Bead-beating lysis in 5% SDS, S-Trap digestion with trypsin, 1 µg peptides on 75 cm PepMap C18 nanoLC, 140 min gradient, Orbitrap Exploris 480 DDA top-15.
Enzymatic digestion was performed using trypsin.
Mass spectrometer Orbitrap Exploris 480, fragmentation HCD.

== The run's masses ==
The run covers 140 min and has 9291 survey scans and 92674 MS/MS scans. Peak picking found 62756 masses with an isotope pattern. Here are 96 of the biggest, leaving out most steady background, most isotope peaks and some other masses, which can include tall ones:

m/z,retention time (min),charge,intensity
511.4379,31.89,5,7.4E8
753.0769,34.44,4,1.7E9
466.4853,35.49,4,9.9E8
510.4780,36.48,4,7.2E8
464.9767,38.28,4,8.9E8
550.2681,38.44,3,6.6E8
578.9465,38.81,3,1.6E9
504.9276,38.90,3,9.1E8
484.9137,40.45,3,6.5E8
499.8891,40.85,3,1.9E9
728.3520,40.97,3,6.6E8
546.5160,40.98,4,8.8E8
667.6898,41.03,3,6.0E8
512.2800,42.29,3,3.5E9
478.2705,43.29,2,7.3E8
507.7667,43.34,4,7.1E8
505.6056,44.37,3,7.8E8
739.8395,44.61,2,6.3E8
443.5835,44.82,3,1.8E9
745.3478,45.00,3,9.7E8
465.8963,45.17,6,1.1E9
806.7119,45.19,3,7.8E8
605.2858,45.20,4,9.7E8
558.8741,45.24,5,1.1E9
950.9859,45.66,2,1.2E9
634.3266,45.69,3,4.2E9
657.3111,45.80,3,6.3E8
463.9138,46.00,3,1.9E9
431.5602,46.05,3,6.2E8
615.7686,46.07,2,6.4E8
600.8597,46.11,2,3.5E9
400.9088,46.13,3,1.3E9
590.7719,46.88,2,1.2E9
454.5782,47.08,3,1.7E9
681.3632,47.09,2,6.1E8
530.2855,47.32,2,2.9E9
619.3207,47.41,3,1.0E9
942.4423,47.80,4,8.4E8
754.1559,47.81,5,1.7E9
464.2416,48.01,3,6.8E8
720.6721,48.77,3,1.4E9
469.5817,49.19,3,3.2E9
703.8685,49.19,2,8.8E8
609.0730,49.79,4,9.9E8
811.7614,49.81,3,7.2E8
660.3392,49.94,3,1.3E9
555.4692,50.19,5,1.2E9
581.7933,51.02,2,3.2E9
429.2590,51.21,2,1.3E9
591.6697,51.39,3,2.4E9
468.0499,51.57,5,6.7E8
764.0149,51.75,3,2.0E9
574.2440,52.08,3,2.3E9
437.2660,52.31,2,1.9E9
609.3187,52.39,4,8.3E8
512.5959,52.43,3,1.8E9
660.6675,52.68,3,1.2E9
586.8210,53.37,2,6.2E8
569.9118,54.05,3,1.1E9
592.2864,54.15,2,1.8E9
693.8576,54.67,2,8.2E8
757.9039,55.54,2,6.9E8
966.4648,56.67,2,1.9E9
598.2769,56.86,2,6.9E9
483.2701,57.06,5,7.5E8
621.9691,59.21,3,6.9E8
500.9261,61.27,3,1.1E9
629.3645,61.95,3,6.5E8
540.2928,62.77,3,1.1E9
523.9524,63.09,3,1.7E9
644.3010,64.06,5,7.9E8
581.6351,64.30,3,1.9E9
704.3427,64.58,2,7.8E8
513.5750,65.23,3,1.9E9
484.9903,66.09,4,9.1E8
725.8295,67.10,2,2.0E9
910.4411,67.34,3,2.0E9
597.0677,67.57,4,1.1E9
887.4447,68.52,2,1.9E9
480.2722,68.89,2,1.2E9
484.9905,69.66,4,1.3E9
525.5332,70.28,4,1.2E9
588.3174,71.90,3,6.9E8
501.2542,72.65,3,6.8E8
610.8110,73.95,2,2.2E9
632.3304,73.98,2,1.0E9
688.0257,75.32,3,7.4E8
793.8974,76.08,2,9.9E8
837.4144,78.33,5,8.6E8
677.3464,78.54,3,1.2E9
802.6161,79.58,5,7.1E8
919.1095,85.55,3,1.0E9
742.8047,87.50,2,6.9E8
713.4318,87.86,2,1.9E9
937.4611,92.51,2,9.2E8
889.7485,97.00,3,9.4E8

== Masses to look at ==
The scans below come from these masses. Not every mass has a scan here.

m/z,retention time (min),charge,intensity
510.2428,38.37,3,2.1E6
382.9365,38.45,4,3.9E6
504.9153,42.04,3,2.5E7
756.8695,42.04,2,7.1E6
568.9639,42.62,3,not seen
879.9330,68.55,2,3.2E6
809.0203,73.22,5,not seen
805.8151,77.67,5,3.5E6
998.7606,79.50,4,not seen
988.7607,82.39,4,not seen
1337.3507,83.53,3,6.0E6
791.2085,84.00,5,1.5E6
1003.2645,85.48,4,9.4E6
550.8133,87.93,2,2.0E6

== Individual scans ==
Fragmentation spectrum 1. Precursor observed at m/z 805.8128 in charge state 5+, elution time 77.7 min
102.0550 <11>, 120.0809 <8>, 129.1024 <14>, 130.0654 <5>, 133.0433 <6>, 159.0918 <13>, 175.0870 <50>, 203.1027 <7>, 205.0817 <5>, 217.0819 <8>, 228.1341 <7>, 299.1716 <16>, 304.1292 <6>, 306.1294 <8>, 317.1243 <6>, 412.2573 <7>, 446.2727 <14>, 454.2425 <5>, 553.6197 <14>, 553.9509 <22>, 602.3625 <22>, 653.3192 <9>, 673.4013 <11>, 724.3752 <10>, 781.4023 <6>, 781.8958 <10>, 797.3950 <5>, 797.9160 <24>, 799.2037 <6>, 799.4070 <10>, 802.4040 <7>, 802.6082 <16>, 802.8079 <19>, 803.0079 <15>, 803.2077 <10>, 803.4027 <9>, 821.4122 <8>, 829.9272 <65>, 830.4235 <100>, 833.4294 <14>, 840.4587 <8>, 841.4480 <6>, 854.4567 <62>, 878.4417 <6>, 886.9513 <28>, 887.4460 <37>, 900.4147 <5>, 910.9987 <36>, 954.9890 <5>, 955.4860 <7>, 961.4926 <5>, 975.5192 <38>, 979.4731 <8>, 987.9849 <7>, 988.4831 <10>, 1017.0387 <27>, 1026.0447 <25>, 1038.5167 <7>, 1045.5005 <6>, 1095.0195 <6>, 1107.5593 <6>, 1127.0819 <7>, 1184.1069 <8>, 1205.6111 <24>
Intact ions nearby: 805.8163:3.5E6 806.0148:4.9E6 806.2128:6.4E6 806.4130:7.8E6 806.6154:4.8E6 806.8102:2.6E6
Candidates:
- LNALKPDNRIESEGGLIETW(+15.99)NPNNKPFQC(+57.02)AGVALSR | fairly confident
Assignments:
102.0550 <11> "E immonium", 120.0809 <8> "F immonium", 129.1024 <14> "n/a", 130.0654 <5> "n/a", 133.0433 <6> "C(cam) immonium", 159.0918 <13> "W immonium", 175.0870 <50> "n/a", 203.1027 <7> "n/a", 205.0817 <5> "n/a", 217.0819 <8> "int. ES", 228.1341 <7> "b2", 299.1716 <16> "b3", 304.1292 <6> "int. TW(+15.99)", 306.1294 <8> "n/a", 317.1243 <6> "int. W(+15.99)N", 412.2573 <7> "b4", 446.2727 <14> "y4", 454.2425 <5> "int. PNNK", 553.6197 <14> "y15+++", 553.9509 <22> "y15+++ isotope", 602.3625 <22> "y6", 653.3192 <9> "n/a", 673.4013 <11> "y7", 724.3752 <10> "y13++", 781.4023 <6> "y14++", 781.8958 <10> "n/a", 797.3950 <5> "n/a", 797.9160 <24> "b15++", 799.2037 <6> "n/a", 799.4070 <10> "n/a", 802.4040 <7> "p-NH3^5", 802.6082 <16> "p-NH3^5 isotope", 802.8079 <19> "p-NH3^5 2nd isotope", 803.0079 <15> "p-NH3^5 3rd isotope", 803.2077 <10> "n/a", 803.4027 <9> "n/a", 821.4122 <8> "y15-NH3++", 829.9272 <65> "y15++", 830.4235 <100> "y15++ isotope", 833.4294 <14> "y8", 840.4587 <8> "n/a", 841.4480 <6> "n/a", 854.4567 <62> "b16++", 878.4417 <6> "y16-NH3++", 886.9513 <28> "y16++", 887.4460 <37> "y16++ isotope", 900.4147 <5> "n/a", 910.9987 <36> "b17++", 954.9890 <5> "n/a", 955.4860 <7> "n/a", 961.4926 <5> "y9", 975.5192 <38> "b18++", 979.4731 <8> "y17-NH3++", 987.9849 <7> "y17++", 988.4831 <10> "y17++ isotope", 1017.0387 <27> "b19-H2O++", 1026.0447 <25> "b19++", 1038.5167 <7> "y18++", 1045.5005 <6> "n/a", 1095.0195 <6> "n/a", 1107.5593 <6> "n/a", 1127.0819 <7> "b20++", 1184.1069 <8> "b21++", 1205.6111 <24> "y11"

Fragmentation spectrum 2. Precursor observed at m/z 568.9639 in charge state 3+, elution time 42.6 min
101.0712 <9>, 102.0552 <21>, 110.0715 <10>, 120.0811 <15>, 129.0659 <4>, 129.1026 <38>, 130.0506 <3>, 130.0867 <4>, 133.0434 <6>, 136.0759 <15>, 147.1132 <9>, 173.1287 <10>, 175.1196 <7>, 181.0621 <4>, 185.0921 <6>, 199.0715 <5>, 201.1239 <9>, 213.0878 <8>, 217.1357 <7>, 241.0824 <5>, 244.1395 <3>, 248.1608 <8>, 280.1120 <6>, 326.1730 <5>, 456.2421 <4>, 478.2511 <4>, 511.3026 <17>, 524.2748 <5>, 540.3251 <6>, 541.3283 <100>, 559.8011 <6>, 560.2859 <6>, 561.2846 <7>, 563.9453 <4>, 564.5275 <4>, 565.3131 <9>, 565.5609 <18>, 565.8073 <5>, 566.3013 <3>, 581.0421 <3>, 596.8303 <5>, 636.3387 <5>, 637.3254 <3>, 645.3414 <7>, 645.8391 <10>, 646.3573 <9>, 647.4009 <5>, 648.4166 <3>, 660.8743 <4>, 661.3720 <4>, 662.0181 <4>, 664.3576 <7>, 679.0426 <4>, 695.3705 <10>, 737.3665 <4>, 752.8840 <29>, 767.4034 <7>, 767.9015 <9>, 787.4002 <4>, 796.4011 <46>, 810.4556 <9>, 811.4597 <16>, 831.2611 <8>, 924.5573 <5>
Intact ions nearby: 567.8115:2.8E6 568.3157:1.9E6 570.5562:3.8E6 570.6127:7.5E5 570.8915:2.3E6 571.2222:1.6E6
Candidates:
- ISDVARNEGVSVTETK | confident
Assignments:
101.0712 <9> "n/a", 102.0552 <21> "E immonium", 110.0715 <10> "n/a", 120.0811 <15> "n/a", 129.0659 <4> "n/a", 129.1026 <38> "y1-H2O", 130.0506 <3> "n/a", 130.0867 <4> "y1-NH3", 133.0434 <6> "n/a", 136.0759 <15> "n/a", 147.1132 <9> "y1", 173.1287 <10> "a2", 175.1196 <7> "n/a", 181.0621 <4> "n/a", 185.0921 <6> "n/a", 199.0715 <5> "n/a", 201.1239 <9> "b2", 213.0878 <8> "n/a", 217.1357 <7> "n/a", 241.0824 <5> "n/a", 244.1395 <3> "n/a", 248.1608 <8> "y2", 280.1120 <6> "n/a", 326.1730 <5> "n/a", 456.2421 <4> "n/a", 478.2511 <4> "y4", 511.3026 <17> "n/a", 524.2748 <5> "n/a", 540.3251 <6> "n/a", 541.3283 <100> "n/a", 559.8011 <6> "n/a", 560.2859 <6> "n/a", 561.2846 <7> "n/a", 563.9453 <4> "n/a", 564.5275 <4> "n/a", 565.3131 <9> "n/a", 565.5609 <18> "n/a", 565.8073 <5> "n/a", 566.3013 <3> "n/a", 581.0421 <3> "n/a", 596.8303 <5> "n/a", 636.3387 <5> "n/a", 637.3254 <3> "y12-NH3++", 645.3414 <7> "n/a", 645.8391 <10> "y12++", 646.3573 <9> "n/a", 647.4009 <5> "n/a", 648.4166 <3> "n/a", 660.8743 <4> "n/a", 661.3720 <4> "n/a", 662.0181 <4> "n/a", 664.3576 <7> "y6", 679.0426 <4> "n/a", 695.3705 <10> "y13++", 737.3665 <4> "n/a", 752.8840 <29> "y14++", 767.4034 <7> "n/a", 767.9015 <9> "n/a", 787.4002 <4> "y15-H2O++", 796.4011 <46> "y15++", 810.4556 <9> "n/a", 811.4597 <16> "n/a", 831.2611 <8> "n/a", 924.5573 <5> "n/a"

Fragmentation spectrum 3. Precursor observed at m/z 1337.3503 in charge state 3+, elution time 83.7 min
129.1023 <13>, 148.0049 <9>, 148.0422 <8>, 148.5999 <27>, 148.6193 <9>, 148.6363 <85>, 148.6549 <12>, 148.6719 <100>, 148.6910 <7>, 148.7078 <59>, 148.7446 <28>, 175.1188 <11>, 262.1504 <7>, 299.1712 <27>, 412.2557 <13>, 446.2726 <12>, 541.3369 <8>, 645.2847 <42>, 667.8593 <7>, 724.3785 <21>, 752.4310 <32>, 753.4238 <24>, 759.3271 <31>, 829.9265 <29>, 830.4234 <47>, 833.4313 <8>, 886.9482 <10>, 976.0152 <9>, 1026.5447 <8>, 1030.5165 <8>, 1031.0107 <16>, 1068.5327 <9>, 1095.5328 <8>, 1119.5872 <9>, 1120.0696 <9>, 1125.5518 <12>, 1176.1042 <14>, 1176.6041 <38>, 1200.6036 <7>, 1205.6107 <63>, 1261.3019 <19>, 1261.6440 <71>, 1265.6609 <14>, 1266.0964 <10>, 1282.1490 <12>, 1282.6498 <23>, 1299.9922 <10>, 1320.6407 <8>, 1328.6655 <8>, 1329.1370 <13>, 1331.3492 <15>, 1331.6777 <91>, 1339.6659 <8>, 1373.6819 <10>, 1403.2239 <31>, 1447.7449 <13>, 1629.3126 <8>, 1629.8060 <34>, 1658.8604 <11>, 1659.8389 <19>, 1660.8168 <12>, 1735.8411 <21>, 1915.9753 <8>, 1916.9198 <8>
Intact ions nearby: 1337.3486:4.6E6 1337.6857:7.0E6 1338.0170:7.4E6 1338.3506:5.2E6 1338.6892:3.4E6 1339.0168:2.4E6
Candidates:
- LNALKPDN(+0.98)RIESEGGLIETWNPNNKPFQC(+57.02)AGVALSR | doubtful
- LNALKPDNRIESEGGLIETWNPN(+0.98)NKPFQC(+57.02)AGVALSR | doubtful
Assignments for the first candidate:
129.1023 <13> "n/a", 148.0049 <9> "n/a", 148.0422 <8> "n/a", 148.5999 <27> "n/a", 148.6193 <9> "n/a", 148.6363 <85> "n/a", 148.6549 <12> "n/a", 148.6719 <100> "n/a", 148.6910 <7> "n/a", 148.7078 <59> "n/a", 148.7446 <28> "n/a", 175.1188 <11> "y1", 262.1504 <7> "y2", 299.1712 <27> "b3", 412.2557 <13> "b4", 446.2726 <12> "y4", 541.3369 <8> "n/a", 645.2847 <42> "n/a", 667.8593 <7> "b12-H2O++", 724.3785 <21> "y13++", 752.4310 <32> "b7", 753.4238 <24> "n/a", 759.3271 <31> "n/a", 829.9265 <29> "y15++", 830.4234 <47> "y15++ isotope", 833.4313 <8> "y8", 886.9482 <10> "y16++", 976.0152 <9> "b18++", 1026.5447 <8> "b19++", 1030.5165 <8> "y18++", 1031.0107 <16> "y18++ isotope", 1068.5327 <9> "n/a", 1095.5328 <8> "n/a", 1119.5872 <9> "b20++", 1120.0696 <9> "n/a", 1125.5518 <12> "n/a", 1176.1042 <14> "n/a", 1176.6041 <38> "b21++", 1200.6036 <7> "n/a", 1205.6107 <63> "y11", 1261.3019 <19> "n/a", 1261.6440 <71> "y34+++", 1265.6609 <14> "n/a", 1266.0964 <10> "n/a", 1282.1490 <12> "b23++", 1282.6498 <23> "b23++ isotope", 1299.9922 <10> "n/a", 1320.6407 <8> "y24-H2O++", 1328.6655 <8> "n/a", 1329.1370 <13> "n/a", 1331.3492 <15> "p-H2O+++", 1331.6777 <91> "p-NH3+++", 1339.6659 <8> "n/a", 1373.6819 <10> "n/a", 1403.2239 <31> "b25++", 1447.7449 <13> "y13", 1629.3126 <8> "n/a", 1629.8060 <34> "y29++", 1658.8604 <11> "y15", 1659.8389 <19> "n/a", 1660.8168 <12> "b29-NH3++", 1735.8411 <21> "y31++", 1915.9753 <8> "n/a", 1916.9198 <8> "n/a"

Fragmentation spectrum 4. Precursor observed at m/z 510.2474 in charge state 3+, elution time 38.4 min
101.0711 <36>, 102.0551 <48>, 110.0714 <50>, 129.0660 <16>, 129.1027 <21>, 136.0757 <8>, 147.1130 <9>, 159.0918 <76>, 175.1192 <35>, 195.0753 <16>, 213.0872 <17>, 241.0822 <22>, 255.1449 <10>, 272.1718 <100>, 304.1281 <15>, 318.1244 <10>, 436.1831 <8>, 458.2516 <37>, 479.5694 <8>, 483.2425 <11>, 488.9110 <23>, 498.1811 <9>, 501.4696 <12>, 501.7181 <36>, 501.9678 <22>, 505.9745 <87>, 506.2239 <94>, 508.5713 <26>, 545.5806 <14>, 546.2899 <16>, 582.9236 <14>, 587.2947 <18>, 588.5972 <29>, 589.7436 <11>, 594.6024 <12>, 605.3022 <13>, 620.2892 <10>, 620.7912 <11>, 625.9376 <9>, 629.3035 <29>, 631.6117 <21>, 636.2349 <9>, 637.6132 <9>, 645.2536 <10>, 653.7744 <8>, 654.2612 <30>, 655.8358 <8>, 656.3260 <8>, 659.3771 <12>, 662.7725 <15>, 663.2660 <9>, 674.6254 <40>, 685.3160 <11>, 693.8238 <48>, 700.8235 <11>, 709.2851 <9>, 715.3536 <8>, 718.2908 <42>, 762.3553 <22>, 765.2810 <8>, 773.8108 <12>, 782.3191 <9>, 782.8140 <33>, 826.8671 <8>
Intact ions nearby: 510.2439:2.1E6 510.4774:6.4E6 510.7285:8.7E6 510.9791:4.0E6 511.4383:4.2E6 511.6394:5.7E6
Candidates:
- M(+15.99)ATHFEHLAEQAK | fairly confident
Assignments:
101.0711 <36> "Q immonium", 102.0551 <48> "E immonium", 110.0714 <50> "H immonium", 129.0660 <16> "n/a", 129.1027 <21> "y1-H2O", 136.0757 <8> "n/a", 147.1130 <9> "y1", 159.0918 <76> "n/a", 175.1192 <35> "n/a", 195.0753 <16> "n/a", 213.0872 <17> "n/a", 241.0822 <22> "n/a", 255.1449 <10> "n/a", 272.1718 <100> "n/a", 304.1281 <15> "n/a", 318.1244 <10> "n/a", 436.1831 <8> "n/a", 458.2516 <37> "n/a", 479.5694 <8> "n/a", 483.2425 <11> "n/a", 488.9110 <23> "p-CH4SO+++", 498.1811 <9> "n/a", 501.4696 <12> "n/a", 501.7181 <36> "n/a", 501.9678 <22> "n/a", 505.9745 <87> "n/a", 506.2239 <94> "n/a", 508.5713 <26> "n/a", 545.5806 <14> "n/a", 546.2899 <16> "y5", 582.9236 <14> "n/a", 587.2947 <18> "n/a", 588.5972 <29> "n/a", 589.7436 <11> "n/a", 594.6024 <12> "n/a", 605.3022 <13> "y10++", 620.2892 <10> "n/a", 620.7912 <11> "n/a", 625.9376 <9> "n/a", 629.3035 <29> "n/a", 631.6117 <21> "n/a", 636.2349 <9> "n/a", 637.6132 <9> "n/a", 645.2536 <10> "n/a", 653.7744 <8> "n/a", 654.2612 <30> "n/a", 655.8358 <8> "y11++", 656.3260 <8> "n/a", 659.3771 <12> "y6", 662.7725 <15> "n/a", 663.2660 <9> "n/a", 674.6254 <40> "n/a", 685.3160 <11> "n/a", 693.8238 <48> "n/a", 700.8235 <11> "n/a", 709.2851 <9> "n/a", 715.3536 <8> "n/a", 718.2908 <42> "n/a", 762.3553 <22> "n/a", 765.2810 <8> "n/a", 773.8108 <12> "n/a", 782.3191 <9> "n/a", 782.8140 <33> "n/a", 826.8671 <8> "n/a"

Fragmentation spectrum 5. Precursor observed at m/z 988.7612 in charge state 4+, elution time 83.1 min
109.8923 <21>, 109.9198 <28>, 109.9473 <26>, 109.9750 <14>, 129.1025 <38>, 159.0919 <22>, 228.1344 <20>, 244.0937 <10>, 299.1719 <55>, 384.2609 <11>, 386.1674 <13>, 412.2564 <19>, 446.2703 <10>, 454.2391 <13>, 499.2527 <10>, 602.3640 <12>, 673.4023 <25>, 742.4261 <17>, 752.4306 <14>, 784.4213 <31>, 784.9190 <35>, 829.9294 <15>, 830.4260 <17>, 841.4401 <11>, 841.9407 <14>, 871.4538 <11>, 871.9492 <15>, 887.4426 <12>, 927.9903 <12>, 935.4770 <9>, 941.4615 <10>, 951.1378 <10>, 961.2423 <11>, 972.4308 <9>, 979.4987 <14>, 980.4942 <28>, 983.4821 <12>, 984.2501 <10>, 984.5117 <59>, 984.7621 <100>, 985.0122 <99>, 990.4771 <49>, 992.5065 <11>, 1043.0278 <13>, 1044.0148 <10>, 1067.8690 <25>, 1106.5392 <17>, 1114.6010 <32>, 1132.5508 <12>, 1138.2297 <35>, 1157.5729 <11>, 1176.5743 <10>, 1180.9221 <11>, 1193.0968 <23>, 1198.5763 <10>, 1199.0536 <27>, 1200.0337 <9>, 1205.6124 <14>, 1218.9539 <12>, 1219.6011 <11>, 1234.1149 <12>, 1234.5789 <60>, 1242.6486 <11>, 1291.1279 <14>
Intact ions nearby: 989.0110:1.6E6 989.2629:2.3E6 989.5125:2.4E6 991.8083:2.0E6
Against scan 1, this peptide measures about 73.01 Da lighter. The peaks in common include that scan's b2, b3, b4, y4, y6 and y7.
Candidates:
- LNALKPDNRIESEGGLIETWNPNNKPFQCAGVALSR | fairly confident
Assignments:
109.8923 <21> "n/a", 109.9198 <28> "n/a", 109.9473 <26> "n/a", 109.9750 <14> "n/a", 129.1025 <38> "n/a", 159.0919 <22> "W immonium", 228.1344 <20> "b2", 244.0937 <10> "int. EGG", 299.1719 <55> "b3", 384.2609 <11> "a4", 386.1674 <13> "n/a", 412.2564 <19> "b4", 446.2703 <10> "y4", 454.2391 <13> "int. PNNK", 499.2527 <10> "n/a", 602.3640 <12> "y6", 673.4023 <25> "y7", 742.4261 <17> "n/a", 752.4306 <14> "b7", 784.4213 <31> "n/a", 784.9190 <35> "n/a", 829.9294 <15> "n/a", 830.4260 <17> "n/a", 841.4401 <11> "n/a", 841.9407 <14> "n/a", 871.4538 <11> "n/a", 871.9492 <15> "n/a", 887.4426 <12> "y9-NH3", 927.9903 <12> "n/a", 935.4770 <9> "b25+++", 941.4615 <10> "n/a", 951.1378 <10> "n/a", 961.2423 <11> "n/a", 972.4308 <9> "n/a", 979.4987 <14> "n/a", 980.4942 <28> "n/a", 983.4821 <12> "n/a", 984.2501 <10> "p-H2O++++", 984.5117 <59> "p-NH3++++", 984.7621 <100> "p-NH3++++ isotope", 985.0122 <99> "p-NH3++++ 2nd isotope", 990.4771 <49> "n/a", 992.5065 <11> "n/a", 1043.0278 <13> "n/a", 1044.0148 <10> "n/a", 1067.8690 <25> "n/a", 1106.5392 <17> "n/a", 1114.6010 <32> "n/a", 1132.5508 <12> "n/a", 1138.2297 <35> "y31+++", 1157.5729 <11> "n/a", 1176.5743 <10> "n/a", 1180.9221 <11> "y32+++", 1193.0968 <23> "n/a", 1198.5763 <10> "n/a", 1199.0536 <27> "n/a", 1200.0337 <9> "n/a", 1205.6124 <14> "n/a", 1218.9539 <12> "n/a", 1219.6011 <11> "n/a", 1234.1149 <12> "n/a", 1234.5789 <60> "n/a", 1242.6486 <11> "n/a", 1291.1279 <14> "n/a"

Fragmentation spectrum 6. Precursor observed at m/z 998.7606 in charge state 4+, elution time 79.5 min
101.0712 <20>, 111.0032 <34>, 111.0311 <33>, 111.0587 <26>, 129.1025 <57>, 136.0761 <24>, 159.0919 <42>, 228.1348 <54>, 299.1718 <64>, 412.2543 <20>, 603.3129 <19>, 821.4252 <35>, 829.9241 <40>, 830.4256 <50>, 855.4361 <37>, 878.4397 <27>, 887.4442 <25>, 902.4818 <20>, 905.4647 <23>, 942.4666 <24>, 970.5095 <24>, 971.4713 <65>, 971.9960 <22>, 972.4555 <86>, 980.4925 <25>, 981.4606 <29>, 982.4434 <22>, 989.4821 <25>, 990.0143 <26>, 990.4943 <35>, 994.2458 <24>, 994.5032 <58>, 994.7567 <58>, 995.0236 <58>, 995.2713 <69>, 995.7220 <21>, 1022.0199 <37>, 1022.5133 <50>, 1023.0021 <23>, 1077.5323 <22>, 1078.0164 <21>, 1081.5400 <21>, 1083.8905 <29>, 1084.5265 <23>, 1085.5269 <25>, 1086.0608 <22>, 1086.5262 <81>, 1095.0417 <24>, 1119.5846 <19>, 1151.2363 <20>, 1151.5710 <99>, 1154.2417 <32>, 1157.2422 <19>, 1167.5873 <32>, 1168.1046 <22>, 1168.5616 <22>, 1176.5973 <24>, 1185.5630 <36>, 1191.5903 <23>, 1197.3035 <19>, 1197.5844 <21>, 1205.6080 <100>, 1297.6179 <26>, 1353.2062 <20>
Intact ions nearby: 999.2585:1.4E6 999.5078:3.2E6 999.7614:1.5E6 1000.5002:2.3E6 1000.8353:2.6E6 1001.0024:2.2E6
Candidates:
- LNALKPDN(-17.03)RIESEGGLIETWNPNNKPFQC(+57.02)AGVALSR | doubtful
- LNALKPDNRIESEGGLIETWN(-17.03)PNNKPFQC(+57.02)AGVALSR | doubtful
Assignments for the first candidate:
101.0712 <20> "Q immonium", 111.0032 <34> "n/a", 111.0311 <33> "n/a", 111.0587 <26> "n/a", 129.1025 <57> "n/a", 136.0761 <24> "n/a", 159.0919 <42> "W immonium", 228.1348 <54> "b2", 299.1718 <64> "b3", 412.2543 <20> "b4", 603.3129 <19> "y11++", 821.4252 <35> "n/a", 829.9241 <40> "y15++", 830.4256 <50> "y15++ isotope", 855.4361 <37> "n/a", 878.4397 <27> "y16-NH3++", 887.4442 <25> "n/a", 902.4818 <20> "b17++", 905.4647 <23> "n/a", 942.4666 <24> "n/a", 970.5095 <24> "n/a", 971.4713 <65> "y17-NH3++", 971.9960 <22> "n/a", 972.4555 <86> "n/a", 980.4925 <25> "n/a", 981.4606 <29> "n/a", 982.4434 <22> "n/a", 989.4821 <25> "n/a", 990.0143 <26> "n/a", 990.4943 <35> "n/a", 994.2458 <24> "p-H2O++++", 994.5032 <58> "p-NH3++++", 994.7567 <58> "p-NH3++++ isotope", 995.0236 <58> "n/a", 995.2713 <69> "n/a", 995.7220 <21> "n/a", 1022.0199 <37> "n/a", 1022.5133 <50> "n/a", 1023.0021 <23> "n/a", 1077.5323 <22> "n/a", 1078.0164 <21> "n/a", 1081.5400 <21> "n/a", 1083.8905 <29> "n/a", 1084.5265 <23> "n/a", 1085.5269 <25> "n/a", 1086.0608 <22> "n/a", 1086.5262 <81> "y19-NH3++", 1095.0417 <24> "n/a", 1119.5846 <19> "n/a", 1151.2363 <20> "n/a", 1151.5710 <99> "y20++", 1154.2417 <32> "n/a", 1157.2422 <19> "n/a", 1167.5873 <32> "b21++", 1168.1046 <22> "n/a", 1168.5616 <22> "n/a", 1176.5973 <24> "n/a", 1185.5630 <36> "n/a", 1191.5903 <23> "n/a", 1197.3035 <19> "n/a", 1197.5844 <21> "n/a", 1205.6080 <100> "y11", 1297.6179 <26> "n/a", 1353.2062 <20> "n/a"

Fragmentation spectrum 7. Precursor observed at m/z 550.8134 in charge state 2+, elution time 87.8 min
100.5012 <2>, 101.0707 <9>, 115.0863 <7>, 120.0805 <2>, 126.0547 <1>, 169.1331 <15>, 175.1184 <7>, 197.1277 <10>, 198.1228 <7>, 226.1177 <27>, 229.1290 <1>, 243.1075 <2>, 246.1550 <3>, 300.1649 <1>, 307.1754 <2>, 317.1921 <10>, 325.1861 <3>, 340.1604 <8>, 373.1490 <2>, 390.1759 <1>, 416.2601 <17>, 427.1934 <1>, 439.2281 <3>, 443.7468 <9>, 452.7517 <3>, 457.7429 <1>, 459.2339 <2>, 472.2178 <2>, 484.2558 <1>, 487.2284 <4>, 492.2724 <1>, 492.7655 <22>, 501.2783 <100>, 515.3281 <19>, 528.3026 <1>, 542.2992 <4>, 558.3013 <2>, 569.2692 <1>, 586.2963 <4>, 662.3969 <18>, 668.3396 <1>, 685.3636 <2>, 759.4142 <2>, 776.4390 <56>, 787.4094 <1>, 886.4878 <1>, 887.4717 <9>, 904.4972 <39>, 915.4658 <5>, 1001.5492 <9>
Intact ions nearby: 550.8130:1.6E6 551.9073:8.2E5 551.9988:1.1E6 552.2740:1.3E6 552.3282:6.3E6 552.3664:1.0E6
Candidates: no confident match

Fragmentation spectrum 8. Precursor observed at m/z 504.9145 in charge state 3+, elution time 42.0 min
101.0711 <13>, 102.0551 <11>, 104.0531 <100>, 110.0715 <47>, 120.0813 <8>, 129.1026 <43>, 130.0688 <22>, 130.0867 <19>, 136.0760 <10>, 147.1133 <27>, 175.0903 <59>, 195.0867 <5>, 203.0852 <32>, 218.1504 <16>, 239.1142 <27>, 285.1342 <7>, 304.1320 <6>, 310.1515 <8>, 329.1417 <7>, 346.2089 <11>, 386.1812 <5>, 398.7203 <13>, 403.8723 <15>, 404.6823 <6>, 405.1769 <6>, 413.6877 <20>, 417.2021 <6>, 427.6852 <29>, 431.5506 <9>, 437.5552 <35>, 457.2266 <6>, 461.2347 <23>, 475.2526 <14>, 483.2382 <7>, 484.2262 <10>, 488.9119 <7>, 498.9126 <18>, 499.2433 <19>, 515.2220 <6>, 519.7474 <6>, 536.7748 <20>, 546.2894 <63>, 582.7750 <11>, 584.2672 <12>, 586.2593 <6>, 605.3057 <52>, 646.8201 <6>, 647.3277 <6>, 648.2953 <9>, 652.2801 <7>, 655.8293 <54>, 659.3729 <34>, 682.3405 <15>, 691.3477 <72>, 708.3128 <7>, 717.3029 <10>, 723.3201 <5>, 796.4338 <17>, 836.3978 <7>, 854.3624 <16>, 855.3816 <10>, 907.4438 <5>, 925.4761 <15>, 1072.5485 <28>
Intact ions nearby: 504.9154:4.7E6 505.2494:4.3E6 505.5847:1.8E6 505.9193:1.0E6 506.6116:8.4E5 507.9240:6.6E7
Relative to scan 4, the neutral mass is about 16.00 Da lighter. Recurring here: scan 4's y1, y5, y6, y10++ and y11++.
Candidates:
- MATHFEHLAEQAK | confident
Assignments:
101.0711 <13> "Q immonium", 102.0551 <11> "E immonium", 104.0531 <100> "M immonium", 110.0715 <47> "H immonium", 120.0813 <8> "F immonium", 129.1026 <43> "y1-H2O", 130.0688 <22> "n/a", 130.0867 <19> "y1-NH3", 136.0760 <10> "n/a", 147.1133 <27> "y1", 175.0903 <59> "a2", 195.0867 <5> "n/a", 203.0852 <32> "b2", 218.1504 <16> "y2", 239.1142 <27> "int. TH", 285.1342 <7> "int. HF", 304.1320 <6> "b3", 310.1515 <8> "int. ATH", 329.1417 <7> "n/a", 346.2089 <11> "y3", 386.1812 <5> "int. THF", 398.7203 <13> "y7++", 403.8723 <15> "y10+++", 404.6823 <6> "n/a", 405.1769 <6> "n/a", 413.6877 <20> "n/a", 417.2021 <6> "n/a", 427.6852 <29> "b7++", 431.5506 <9> "n/a", 437.5552 <35> "y11+++", 457.2266 <6> "n/a", 461.2347 <23> "y12+++", 475.2526 <14> "y4", 483.2382 <7> "n/a", 484.2262 <10> "b8++", 488.9119 <7> "n/a", 498.9126 <18> "p-H2O+++", 499.2433 <19> "p-NH3+++", 515.2220 <6> "int. THFE", 519.7474 <6> "b9++", 536.7748 <20> "y9++", 546.2894 <63> "y5", 582.7750 <11> "n/a", 584.2672 <12> "b10++", 586.2593 <6> "n/a", 605.3057 <52> "y10++", 646.8201 <6> "y11-H2O++", 647.3277 <6> "y11-H2O++ isotope", 648.2953 <9> "b11++", 652.2801 <7> "n/a", 655.8293 <54> "y11++", 659.3729 <34> "y6", 682.3405 <15> "y12-H2O++", 691.3477 <72> "y12++", 708.3128 <7> "n/a", 717.3029 <10> "b6", 723.3201 <5> "n/a", 796.4338 <17> "y7", 836.3978 <7> "n/a", 854.3624 <16> "b7", 855.3816 <10> "n/a", 907.4438 <5> "n/a", 925.4761 <15> "y8", 1072.5485 <28> "y9"

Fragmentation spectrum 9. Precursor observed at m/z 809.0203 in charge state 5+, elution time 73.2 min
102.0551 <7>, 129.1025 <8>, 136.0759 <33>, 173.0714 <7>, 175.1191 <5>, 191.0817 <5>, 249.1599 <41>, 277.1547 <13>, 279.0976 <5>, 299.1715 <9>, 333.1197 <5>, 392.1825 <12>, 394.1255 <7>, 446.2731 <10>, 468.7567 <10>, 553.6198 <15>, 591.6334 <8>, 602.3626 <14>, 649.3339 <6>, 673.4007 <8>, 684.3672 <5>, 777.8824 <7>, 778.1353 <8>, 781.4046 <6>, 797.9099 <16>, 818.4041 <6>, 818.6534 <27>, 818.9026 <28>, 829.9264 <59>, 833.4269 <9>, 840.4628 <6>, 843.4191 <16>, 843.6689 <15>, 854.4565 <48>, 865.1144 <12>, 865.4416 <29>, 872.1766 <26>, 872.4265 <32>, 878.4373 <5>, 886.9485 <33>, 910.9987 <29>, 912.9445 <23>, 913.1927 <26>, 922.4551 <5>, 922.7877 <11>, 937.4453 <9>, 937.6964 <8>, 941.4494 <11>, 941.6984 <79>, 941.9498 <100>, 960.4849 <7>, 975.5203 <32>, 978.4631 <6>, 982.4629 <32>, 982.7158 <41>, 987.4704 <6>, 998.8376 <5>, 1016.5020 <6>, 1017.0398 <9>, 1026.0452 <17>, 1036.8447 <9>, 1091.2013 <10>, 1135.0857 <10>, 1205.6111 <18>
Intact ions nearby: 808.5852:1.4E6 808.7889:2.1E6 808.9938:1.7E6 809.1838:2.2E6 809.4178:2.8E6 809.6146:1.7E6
Candidates:
- LNALKPDNRIESEGGLIETW(+31.99)NPNNKPFQC(+57.02)AGVALSR | tentative
Assignments:
102.0551 <7> "E immonium", 129.1025 <8> "n/a", 136.0759 <33> "n/a", 173.0714 <7> "n/a", 175.1191 <5> "y1", 191.0817 <5> "n/a", 249.1599 <41> "n/a", 277.1547 <13> "n/a", 279.0976 <5> "n/a", 299.1715 <9> "b3", 333.1197 <5> "n/a", 392.1825 <12> "n/a", 394.1255 <7> "n/a", 446.2731 <10> "y4", 468.7567 <10> "n/a", 553.6198 <15> "y15+++", 591.6334 <8> "y16+++", 602.3626 <14> "y6", 649.3339 <6> "n/a", 673.4007 <8> "y7", 684.3672 <5> "b19+++", 777.8824 <7> "n/a", 778.1353 <8> "n/a", 781.4046 <6> "y14++", 797.9099 <16> "b15++", 818.4041 <6> "n/a", 818.6534 <27> "n/a", 818.9026 <28> "n/a", 829.9264 <59> "y15++", 833.4269 <9> "y8", 840.4628 <6> "n/a", 843.4191 <16> "n/a", 843.6689 <15> "n/a", 854.4565 <48> "b16++", 865.1144 <12> "n/a", 865.4416 <29> "b23+++", 872.1766 <26> "n/a", 872.4265 <32> "n/a", 878.4373 <5> "y16-NH3++", 886.9485 <33> "y16++", 910.9987 <29> "b17++", 912.9445 <23> "n/a", 913.1927 <26> "n/a", 922.4551 <5> "n/a", 922.7877 <11> "n/a", 937.4453 <9> "n/a", 937.6964 <8> "n/a", 941.4494 <11> "n/a", 941.6984 <79> "n/a", 941.9498 <100> "n/a", 960.4849 <7> "n/a", 975.5203 <32> "b18++", 978.4631 <6> "n/a", 982.4629 <32> "n/a", 982.7158 <41> "n/a", 987.4704 <6> "y17-NH3++", 998.8376 <5> "n/a", 1016.5020 <6> "n/a", 1017.0398 <9> "b19-H2O++", 1026.0452 <17> "b19++", 1036.8447 <9> "n/a", 1091.2013 <10> "n/a", 1135.0857 <10> "b20++", 1205.6111 <18> "y11"

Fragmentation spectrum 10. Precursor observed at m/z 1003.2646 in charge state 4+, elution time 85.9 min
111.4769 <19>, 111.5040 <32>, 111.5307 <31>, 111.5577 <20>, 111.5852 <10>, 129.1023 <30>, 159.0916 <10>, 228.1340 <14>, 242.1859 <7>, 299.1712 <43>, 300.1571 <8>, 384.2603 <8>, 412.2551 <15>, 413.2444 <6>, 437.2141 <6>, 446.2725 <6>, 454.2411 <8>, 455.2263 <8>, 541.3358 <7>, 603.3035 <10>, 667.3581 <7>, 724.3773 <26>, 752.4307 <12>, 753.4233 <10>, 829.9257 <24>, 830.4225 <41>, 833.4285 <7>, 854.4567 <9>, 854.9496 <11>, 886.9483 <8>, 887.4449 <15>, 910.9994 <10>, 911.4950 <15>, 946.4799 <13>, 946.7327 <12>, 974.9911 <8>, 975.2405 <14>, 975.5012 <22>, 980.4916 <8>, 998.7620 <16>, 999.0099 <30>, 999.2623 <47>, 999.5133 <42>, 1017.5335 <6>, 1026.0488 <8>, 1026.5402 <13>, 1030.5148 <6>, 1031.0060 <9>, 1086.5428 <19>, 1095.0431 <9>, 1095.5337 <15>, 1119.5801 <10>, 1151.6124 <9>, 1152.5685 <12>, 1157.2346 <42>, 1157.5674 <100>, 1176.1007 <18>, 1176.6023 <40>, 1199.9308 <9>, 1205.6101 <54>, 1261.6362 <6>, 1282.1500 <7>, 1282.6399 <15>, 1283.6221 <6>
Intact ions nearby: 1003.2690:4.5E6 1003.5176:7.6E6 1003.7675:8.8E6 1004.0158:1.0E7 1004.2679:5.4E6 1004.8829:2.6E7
Candidates:
- LNALKPDNRIESEGGLIETWNPN(+0.98)NKPFQC(+57.02)AGVALSR | doubtful
- LNALKPDN(+0.98)RIESEGGLIETWNPNNKPFQC(+57.02)AGVALSR | doubtful
- LNALKPDNRIESEGGLIETWN(+0.98)PNNKPFQC(+57.02)AGVALSR | doubtful
- LNALKPDNRIESEGGLIETWNPNNKPFQC(+57.02)AGVALSR isolated at M+1 | doubtful
Assignments for the first candidate:
111.4769 <19> "n/a", 111.5040 <32> "n/a", 111.5307 <31> "n/a", 111.5577 <20> "n/a", 111.5852 <10> "n/a", 129.1023 <30> "n/a", 159.0916 <10> "W immonium", 228.1340 <14> "b2", 242.1859 <7> "int. LK", 299.1712 <43> "b3", 300.1571 <8> "n/a", 384.2603 <8> "a4", 412.2551 <15> "b4", 413.2444 <6> "n/a", 437.2141 <6> "n/a", 446.2725 <6> "y4", 454.2411 <8> "n/a", 455.2263 <8> "int. KPDN", 541.3358 <7> "n/a", 603.3035 <10> "y11++", 667.3581 <7> "y12++", 724.3773 <26> "y13++", 752.4307 <12> "b7", 753.4233 <10> "n/a", 829.9257 <24> "n/a", 830.4225 <41> "y15++", 833.4285 <7> "y8", 854.4567 <9> "b16++", 854.9496 <11> "n/a", 886.9483 <8> "n/a", 887.4449 <15> "y16++", 910.9994 <10> "b17++", 911.4950 <15> "b17++ isotope", 946.4799 <13> "y34++++", 946.7327 <12> "y34++++ isotope", 974.9911 <8> "y35++++", 975.2405 <14> "y35++++ isotope", 975.5012 <22> "n/a", 980.4916 <8> "y17++", 998.7620 <16> "p-H2O++++", 999.0099 <30> "p-NH3++++", 999.2623 <47> "p-NH3++++ isotope", 999.5133 <42> "p-NH3++++ 2nd isotope", 1017.5335 <6> "b19-NH3++", 1026.0488 <8> "b19++", 1026.5402 <13> "n/a", 1030.5148 <6> "n/a", 1031.0060 <9> "y18++", 1086.5428 <19> "n/a", 1095.0431 <9> "n/a", 1095.5337 <15> "y19++", 1119.5801 <10> "n/a", 1151.6124 <9> "n/a", 1152.5685 <12> "n/a", 1157.2346 <42> "n/a", 1157.5674 <100> "y31+++", 1176.1007 <18> "b21++", 1176.6023 <40> "b21++ isotope", 1199.9308 <9> "n/a", 1205.6101 <54> "y11", 1261.6362 <6> "y34+++", 1282.1500 <7> "b23++", 1282.6399 <15> "n/a", 1283.6221 <6> "n/a"

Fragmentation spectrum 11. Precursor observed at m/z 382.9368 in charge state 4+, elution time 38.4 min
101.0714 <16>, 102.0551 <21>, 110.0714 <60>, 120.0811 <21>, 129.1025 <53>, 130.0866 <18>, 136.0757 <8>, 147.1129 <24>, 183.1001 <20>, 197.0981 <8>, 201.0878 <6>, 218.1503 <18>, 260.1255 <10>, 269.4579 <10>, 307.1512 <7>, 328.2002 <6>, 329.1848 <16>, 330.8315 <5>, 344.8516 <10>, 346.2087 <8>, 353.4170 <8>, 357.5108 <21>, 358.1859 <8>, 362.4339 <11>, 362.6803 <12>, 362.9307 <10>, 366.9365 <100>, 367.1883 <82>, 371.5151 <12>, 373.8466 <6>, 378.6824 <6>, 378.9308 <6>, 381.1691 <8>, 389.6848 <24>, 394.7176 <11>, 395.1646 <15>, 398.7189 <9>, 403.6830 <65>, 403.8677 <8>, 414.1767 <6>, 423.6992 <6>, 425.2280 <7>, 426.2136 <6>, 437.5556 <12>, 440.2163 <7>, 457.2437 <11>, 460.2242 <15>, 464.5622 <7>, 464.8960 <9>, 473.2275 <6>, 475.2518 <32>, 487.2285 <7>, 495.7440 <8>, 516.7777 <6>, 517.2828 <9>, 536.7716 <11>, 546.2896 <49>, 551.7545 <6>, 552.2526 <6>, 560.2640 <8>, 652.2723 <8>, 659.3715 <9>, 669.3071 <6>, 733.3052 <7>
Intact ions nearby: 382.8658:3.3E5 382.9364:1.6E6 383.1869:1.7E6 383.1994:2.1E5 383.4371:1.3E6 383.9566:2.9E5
The same neutral mass as scan 4, at another charge and at about the same time. Shared peaks include that scan's y1, y5 and y6.
Candidates:
- M(+15.99)ATHFEHLAEQAK | confident
Assignments:
101.0714 <16> "Q immonium", 102.0551 <21> "E immonium", 110.0714 <60> "H immonium", 120.0811 <21> "F immonium", 129.1025 <53> "y1-H2O", 130.0866 <18> "y1-NH3", 136.0757 <8> "n/a", 147.1129 <24> "y1", 183.1001 <20> "n/a", 197.0981 <8> "n/a", 201.0878 <6> "n/a", 218.1503 <18> "y2", 260.1255 <10> "n/a", 269.4579 <10> "n/a", 307.1512 <7> "n/a", 328.2002 <6> "y3-H2O", 329.1848 <16> "y3-NH3", 330.8315 <5> "n/a", 344.8516 <10> "n/a", 346.2087 <8> "y3", 353.4170 <8> "n/a", 357.5108 <21> "n/a", 358.1859 <8> "y9+++", 362.4339 <11> "n/a", 362.6803 <12> "n/a", 362.9307 <10> "n/a", 366.9365 <100> "p-CH4SO++++", 367.1883 <82> "p-CH4SO++++ isotope", 371.5151 <12> "n/a", 373.8466 <6> "n/a", 378.6824 <6> "p-NH3++++", 378.9308 <6> "p-NH3++++ isotope", 381.1691 <8> "n/a", 389.6848 <24> "n/a", 394.7176 <11> "n/a", 395.1646 <15> "n/a", 398.7189 <9> "y7++", 403.6830 <65> "n/a", 403.8677 <8> "y10+++", 414.1767 <6> "int. HFE", 423.6992 <6> "n/a", 425.2280 <7> "n/a", 426.2136 <6> "n/a", 437.5556 <12> "y11+++", 440.2163 <7> "n/a", 457.2437 <11> "y4-H2O", 460.2242 <15> "n/a", 464.5622 <7> "n/a", 464.8960 <9> "n/a", 473.2275 <6> "n/a", 475.2518 <32> "y4", 487.2285 <7> "n/a", 495.7440 <8> "n/a", 516.7777 <6> "n/a", 517.2828 <9> "n/a", 536.7716 <11> "y9++", 546.2896 <49> "y5", 551.7545 <6> "n/a", 552.2526 <6> "n/a", 560.2640 <8> "n/a", 652.2723 <8> "n/a", 659.3715 <9> "y6", 669.3071 <6> "n/a", 733.3052 <7> "b6"

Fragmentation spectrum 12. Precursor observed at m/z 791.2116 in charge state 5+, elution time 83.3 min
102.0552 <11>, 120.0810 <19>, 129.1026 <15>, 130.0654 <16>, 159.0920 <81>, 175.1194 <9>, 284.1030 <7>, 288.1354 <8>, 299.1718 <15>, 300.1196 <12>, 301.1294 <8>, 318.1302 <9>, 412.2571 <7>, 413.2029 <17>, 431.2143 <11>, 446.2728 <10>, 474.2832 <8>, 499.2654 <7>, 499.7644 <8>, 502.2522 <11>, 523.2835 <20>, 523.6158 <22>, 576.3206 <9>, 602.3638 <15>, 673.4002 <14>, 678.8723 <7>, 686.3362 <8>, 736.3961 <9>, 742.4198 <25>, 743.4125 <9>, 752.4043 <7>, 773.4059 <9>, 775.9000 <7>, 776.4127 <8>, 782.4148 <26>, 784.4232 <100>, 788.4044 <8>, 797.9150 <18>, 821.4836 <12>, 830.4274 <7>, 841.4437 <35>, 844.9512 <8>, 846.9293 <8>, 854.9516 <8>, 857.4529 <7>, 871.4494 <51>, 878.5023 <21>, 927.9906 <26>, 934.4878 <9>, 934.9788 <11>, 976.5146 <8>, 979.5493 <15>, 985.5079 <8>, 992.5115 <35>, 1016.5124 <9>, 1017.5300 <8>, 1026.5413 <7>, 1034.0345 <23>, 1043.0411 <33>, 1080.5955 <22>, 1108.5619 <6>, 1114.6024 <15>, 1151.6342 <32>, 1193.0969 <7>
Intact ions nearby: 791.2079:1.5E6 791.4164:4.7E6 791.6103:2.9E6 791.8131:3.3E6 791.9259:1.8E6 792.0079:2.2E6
The same neutral mass as scan 5, in a different charge state and at about the same time. Shared peaks include scan 5's b3, b4, y4, y6 and y7.
Candidates:
- LNALKPDNRIESEGGLIETWNPNNKPFQCAGVALSR | fairly confident
Assignments:
102.0552 <11> "E immonium", 120.0810 <19> "F immonium", 129.1026 <15> "n/a", 130.0654 <16> "n/a", 159.0920 <81> "W immonium", 175.1194 <9> "y1", 284.1030 <7> "n/a", 288.1354 <8> "n/a", 299.1718 <15> "b3", 300.1196 <12> "n/a", 301.1294 <8> "n/a", 318.1302 <9> "n/a", 412.2571 <7> "b4", 413.2029 <17> "n/a", 431.2143 <11> "n/a", 446.2728 <10> "y4", 474.2832 <8> "n/a", 499.2654 <7> "int. DNRI", 499.7644 <8> "n/a", 502.2522 <11> "n/a", 523.2835 <20> "n/a", 523.6158 <22> "n/a", 576.3206 <9> "n/a", 602.3638 <15> "y6", 673.4002 <14> "y7", 678.8723 <7> "n/a", 686.3362 <8> "n/a", 736.3961 <9> "n/a", 742.4198 <25> "n/a", 743.4125 <9> "n/a", 752.4043 <7> "n/a", 773.4059 <9> "n/a", 775.9000 <7> "n/a", 776.4127 <8> "y8", 782.4148 <26> "n/a", 784.4232 <100> "n/a", 788.4044 <8> "n/a", 797.9150 <18> "b15++", 821.4836 <12> "n/a", 830.4274 <7> "n/a", 841.4437 <35> "n/a", 844.9512 <8> "n/a", 846.9293 <8> "n/a", 854.9516 <8> "n/a", 857.4529 <7> "n/a", 871.4494 <51> "n/a", 878.5023 <21> "n/a", 927.9906 <26> "n/a", 934.4878 <9> "n/a", 934.9788 <11> "n/a", 976.5146 <8> "n/a", 979.5493 <15> "n/a", 985.5079 <8> "n/a", 992.5115 <35> "n/a", 1016.5124 <9> "n/a", 1017.5300 <8> "b19-NH3++", 1026.5413 <7> "n/a", 1034.0345 <23> "n/a", 1043.0411 <33> "n/a", 1080.5955 <22> "n/a", 1108.5619 <6> "n/a", 1114.6024 <15> "n/a", 1151.6342 <32> "n/a", 1193.0969 <7> "n/a"

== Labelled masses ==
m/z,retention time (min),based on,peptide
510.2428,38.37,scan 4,M(+15.99)ATHFEHLAEQAK
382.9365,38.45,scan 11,M(+15.99)ATHFEHLAEQAK
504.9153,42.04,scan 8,MATHFEHLAEQAK
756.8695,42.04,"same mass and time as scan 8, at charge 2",MATHFEHLAEQAK
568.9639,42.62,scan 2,ISDVARNEGVSVTETK
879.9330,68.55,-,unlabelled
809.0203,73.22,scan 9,LNALKPDNRIESEGGLIETW(+31.99)NPNNKPFQC(+57.02)AGVALSR (only a guess)
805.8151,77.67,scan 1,LNALKPDNRIESEGGLIETW(+15.99)NPNNKPFQC(+57.02)AGVALSR
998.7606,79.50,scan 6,LNALKPDN(-17.03)RIESEGGLIETWNPNNKPFQC(+57.02)AGVALSR (only a guess)
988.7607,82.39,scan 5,LNALKPDNRIESEGGLIETWNPNNKPFQCAGVALSR
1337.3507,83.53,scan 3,LNALKPDN(+0.98)RIESEGGLIETWNPNNKPFQC(+57.02)AGVALSR (only a guess)
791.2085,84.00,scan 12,LNALKPDNRIESEGGLIETWNPNNKPFQCAGVALSR
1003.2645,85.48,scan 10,LNALKPDNRIESEGGLIETWNPN(+0.98)NKPFQC(+57.02)AGVALSR (only a guess)
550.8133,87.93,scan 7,unlabelled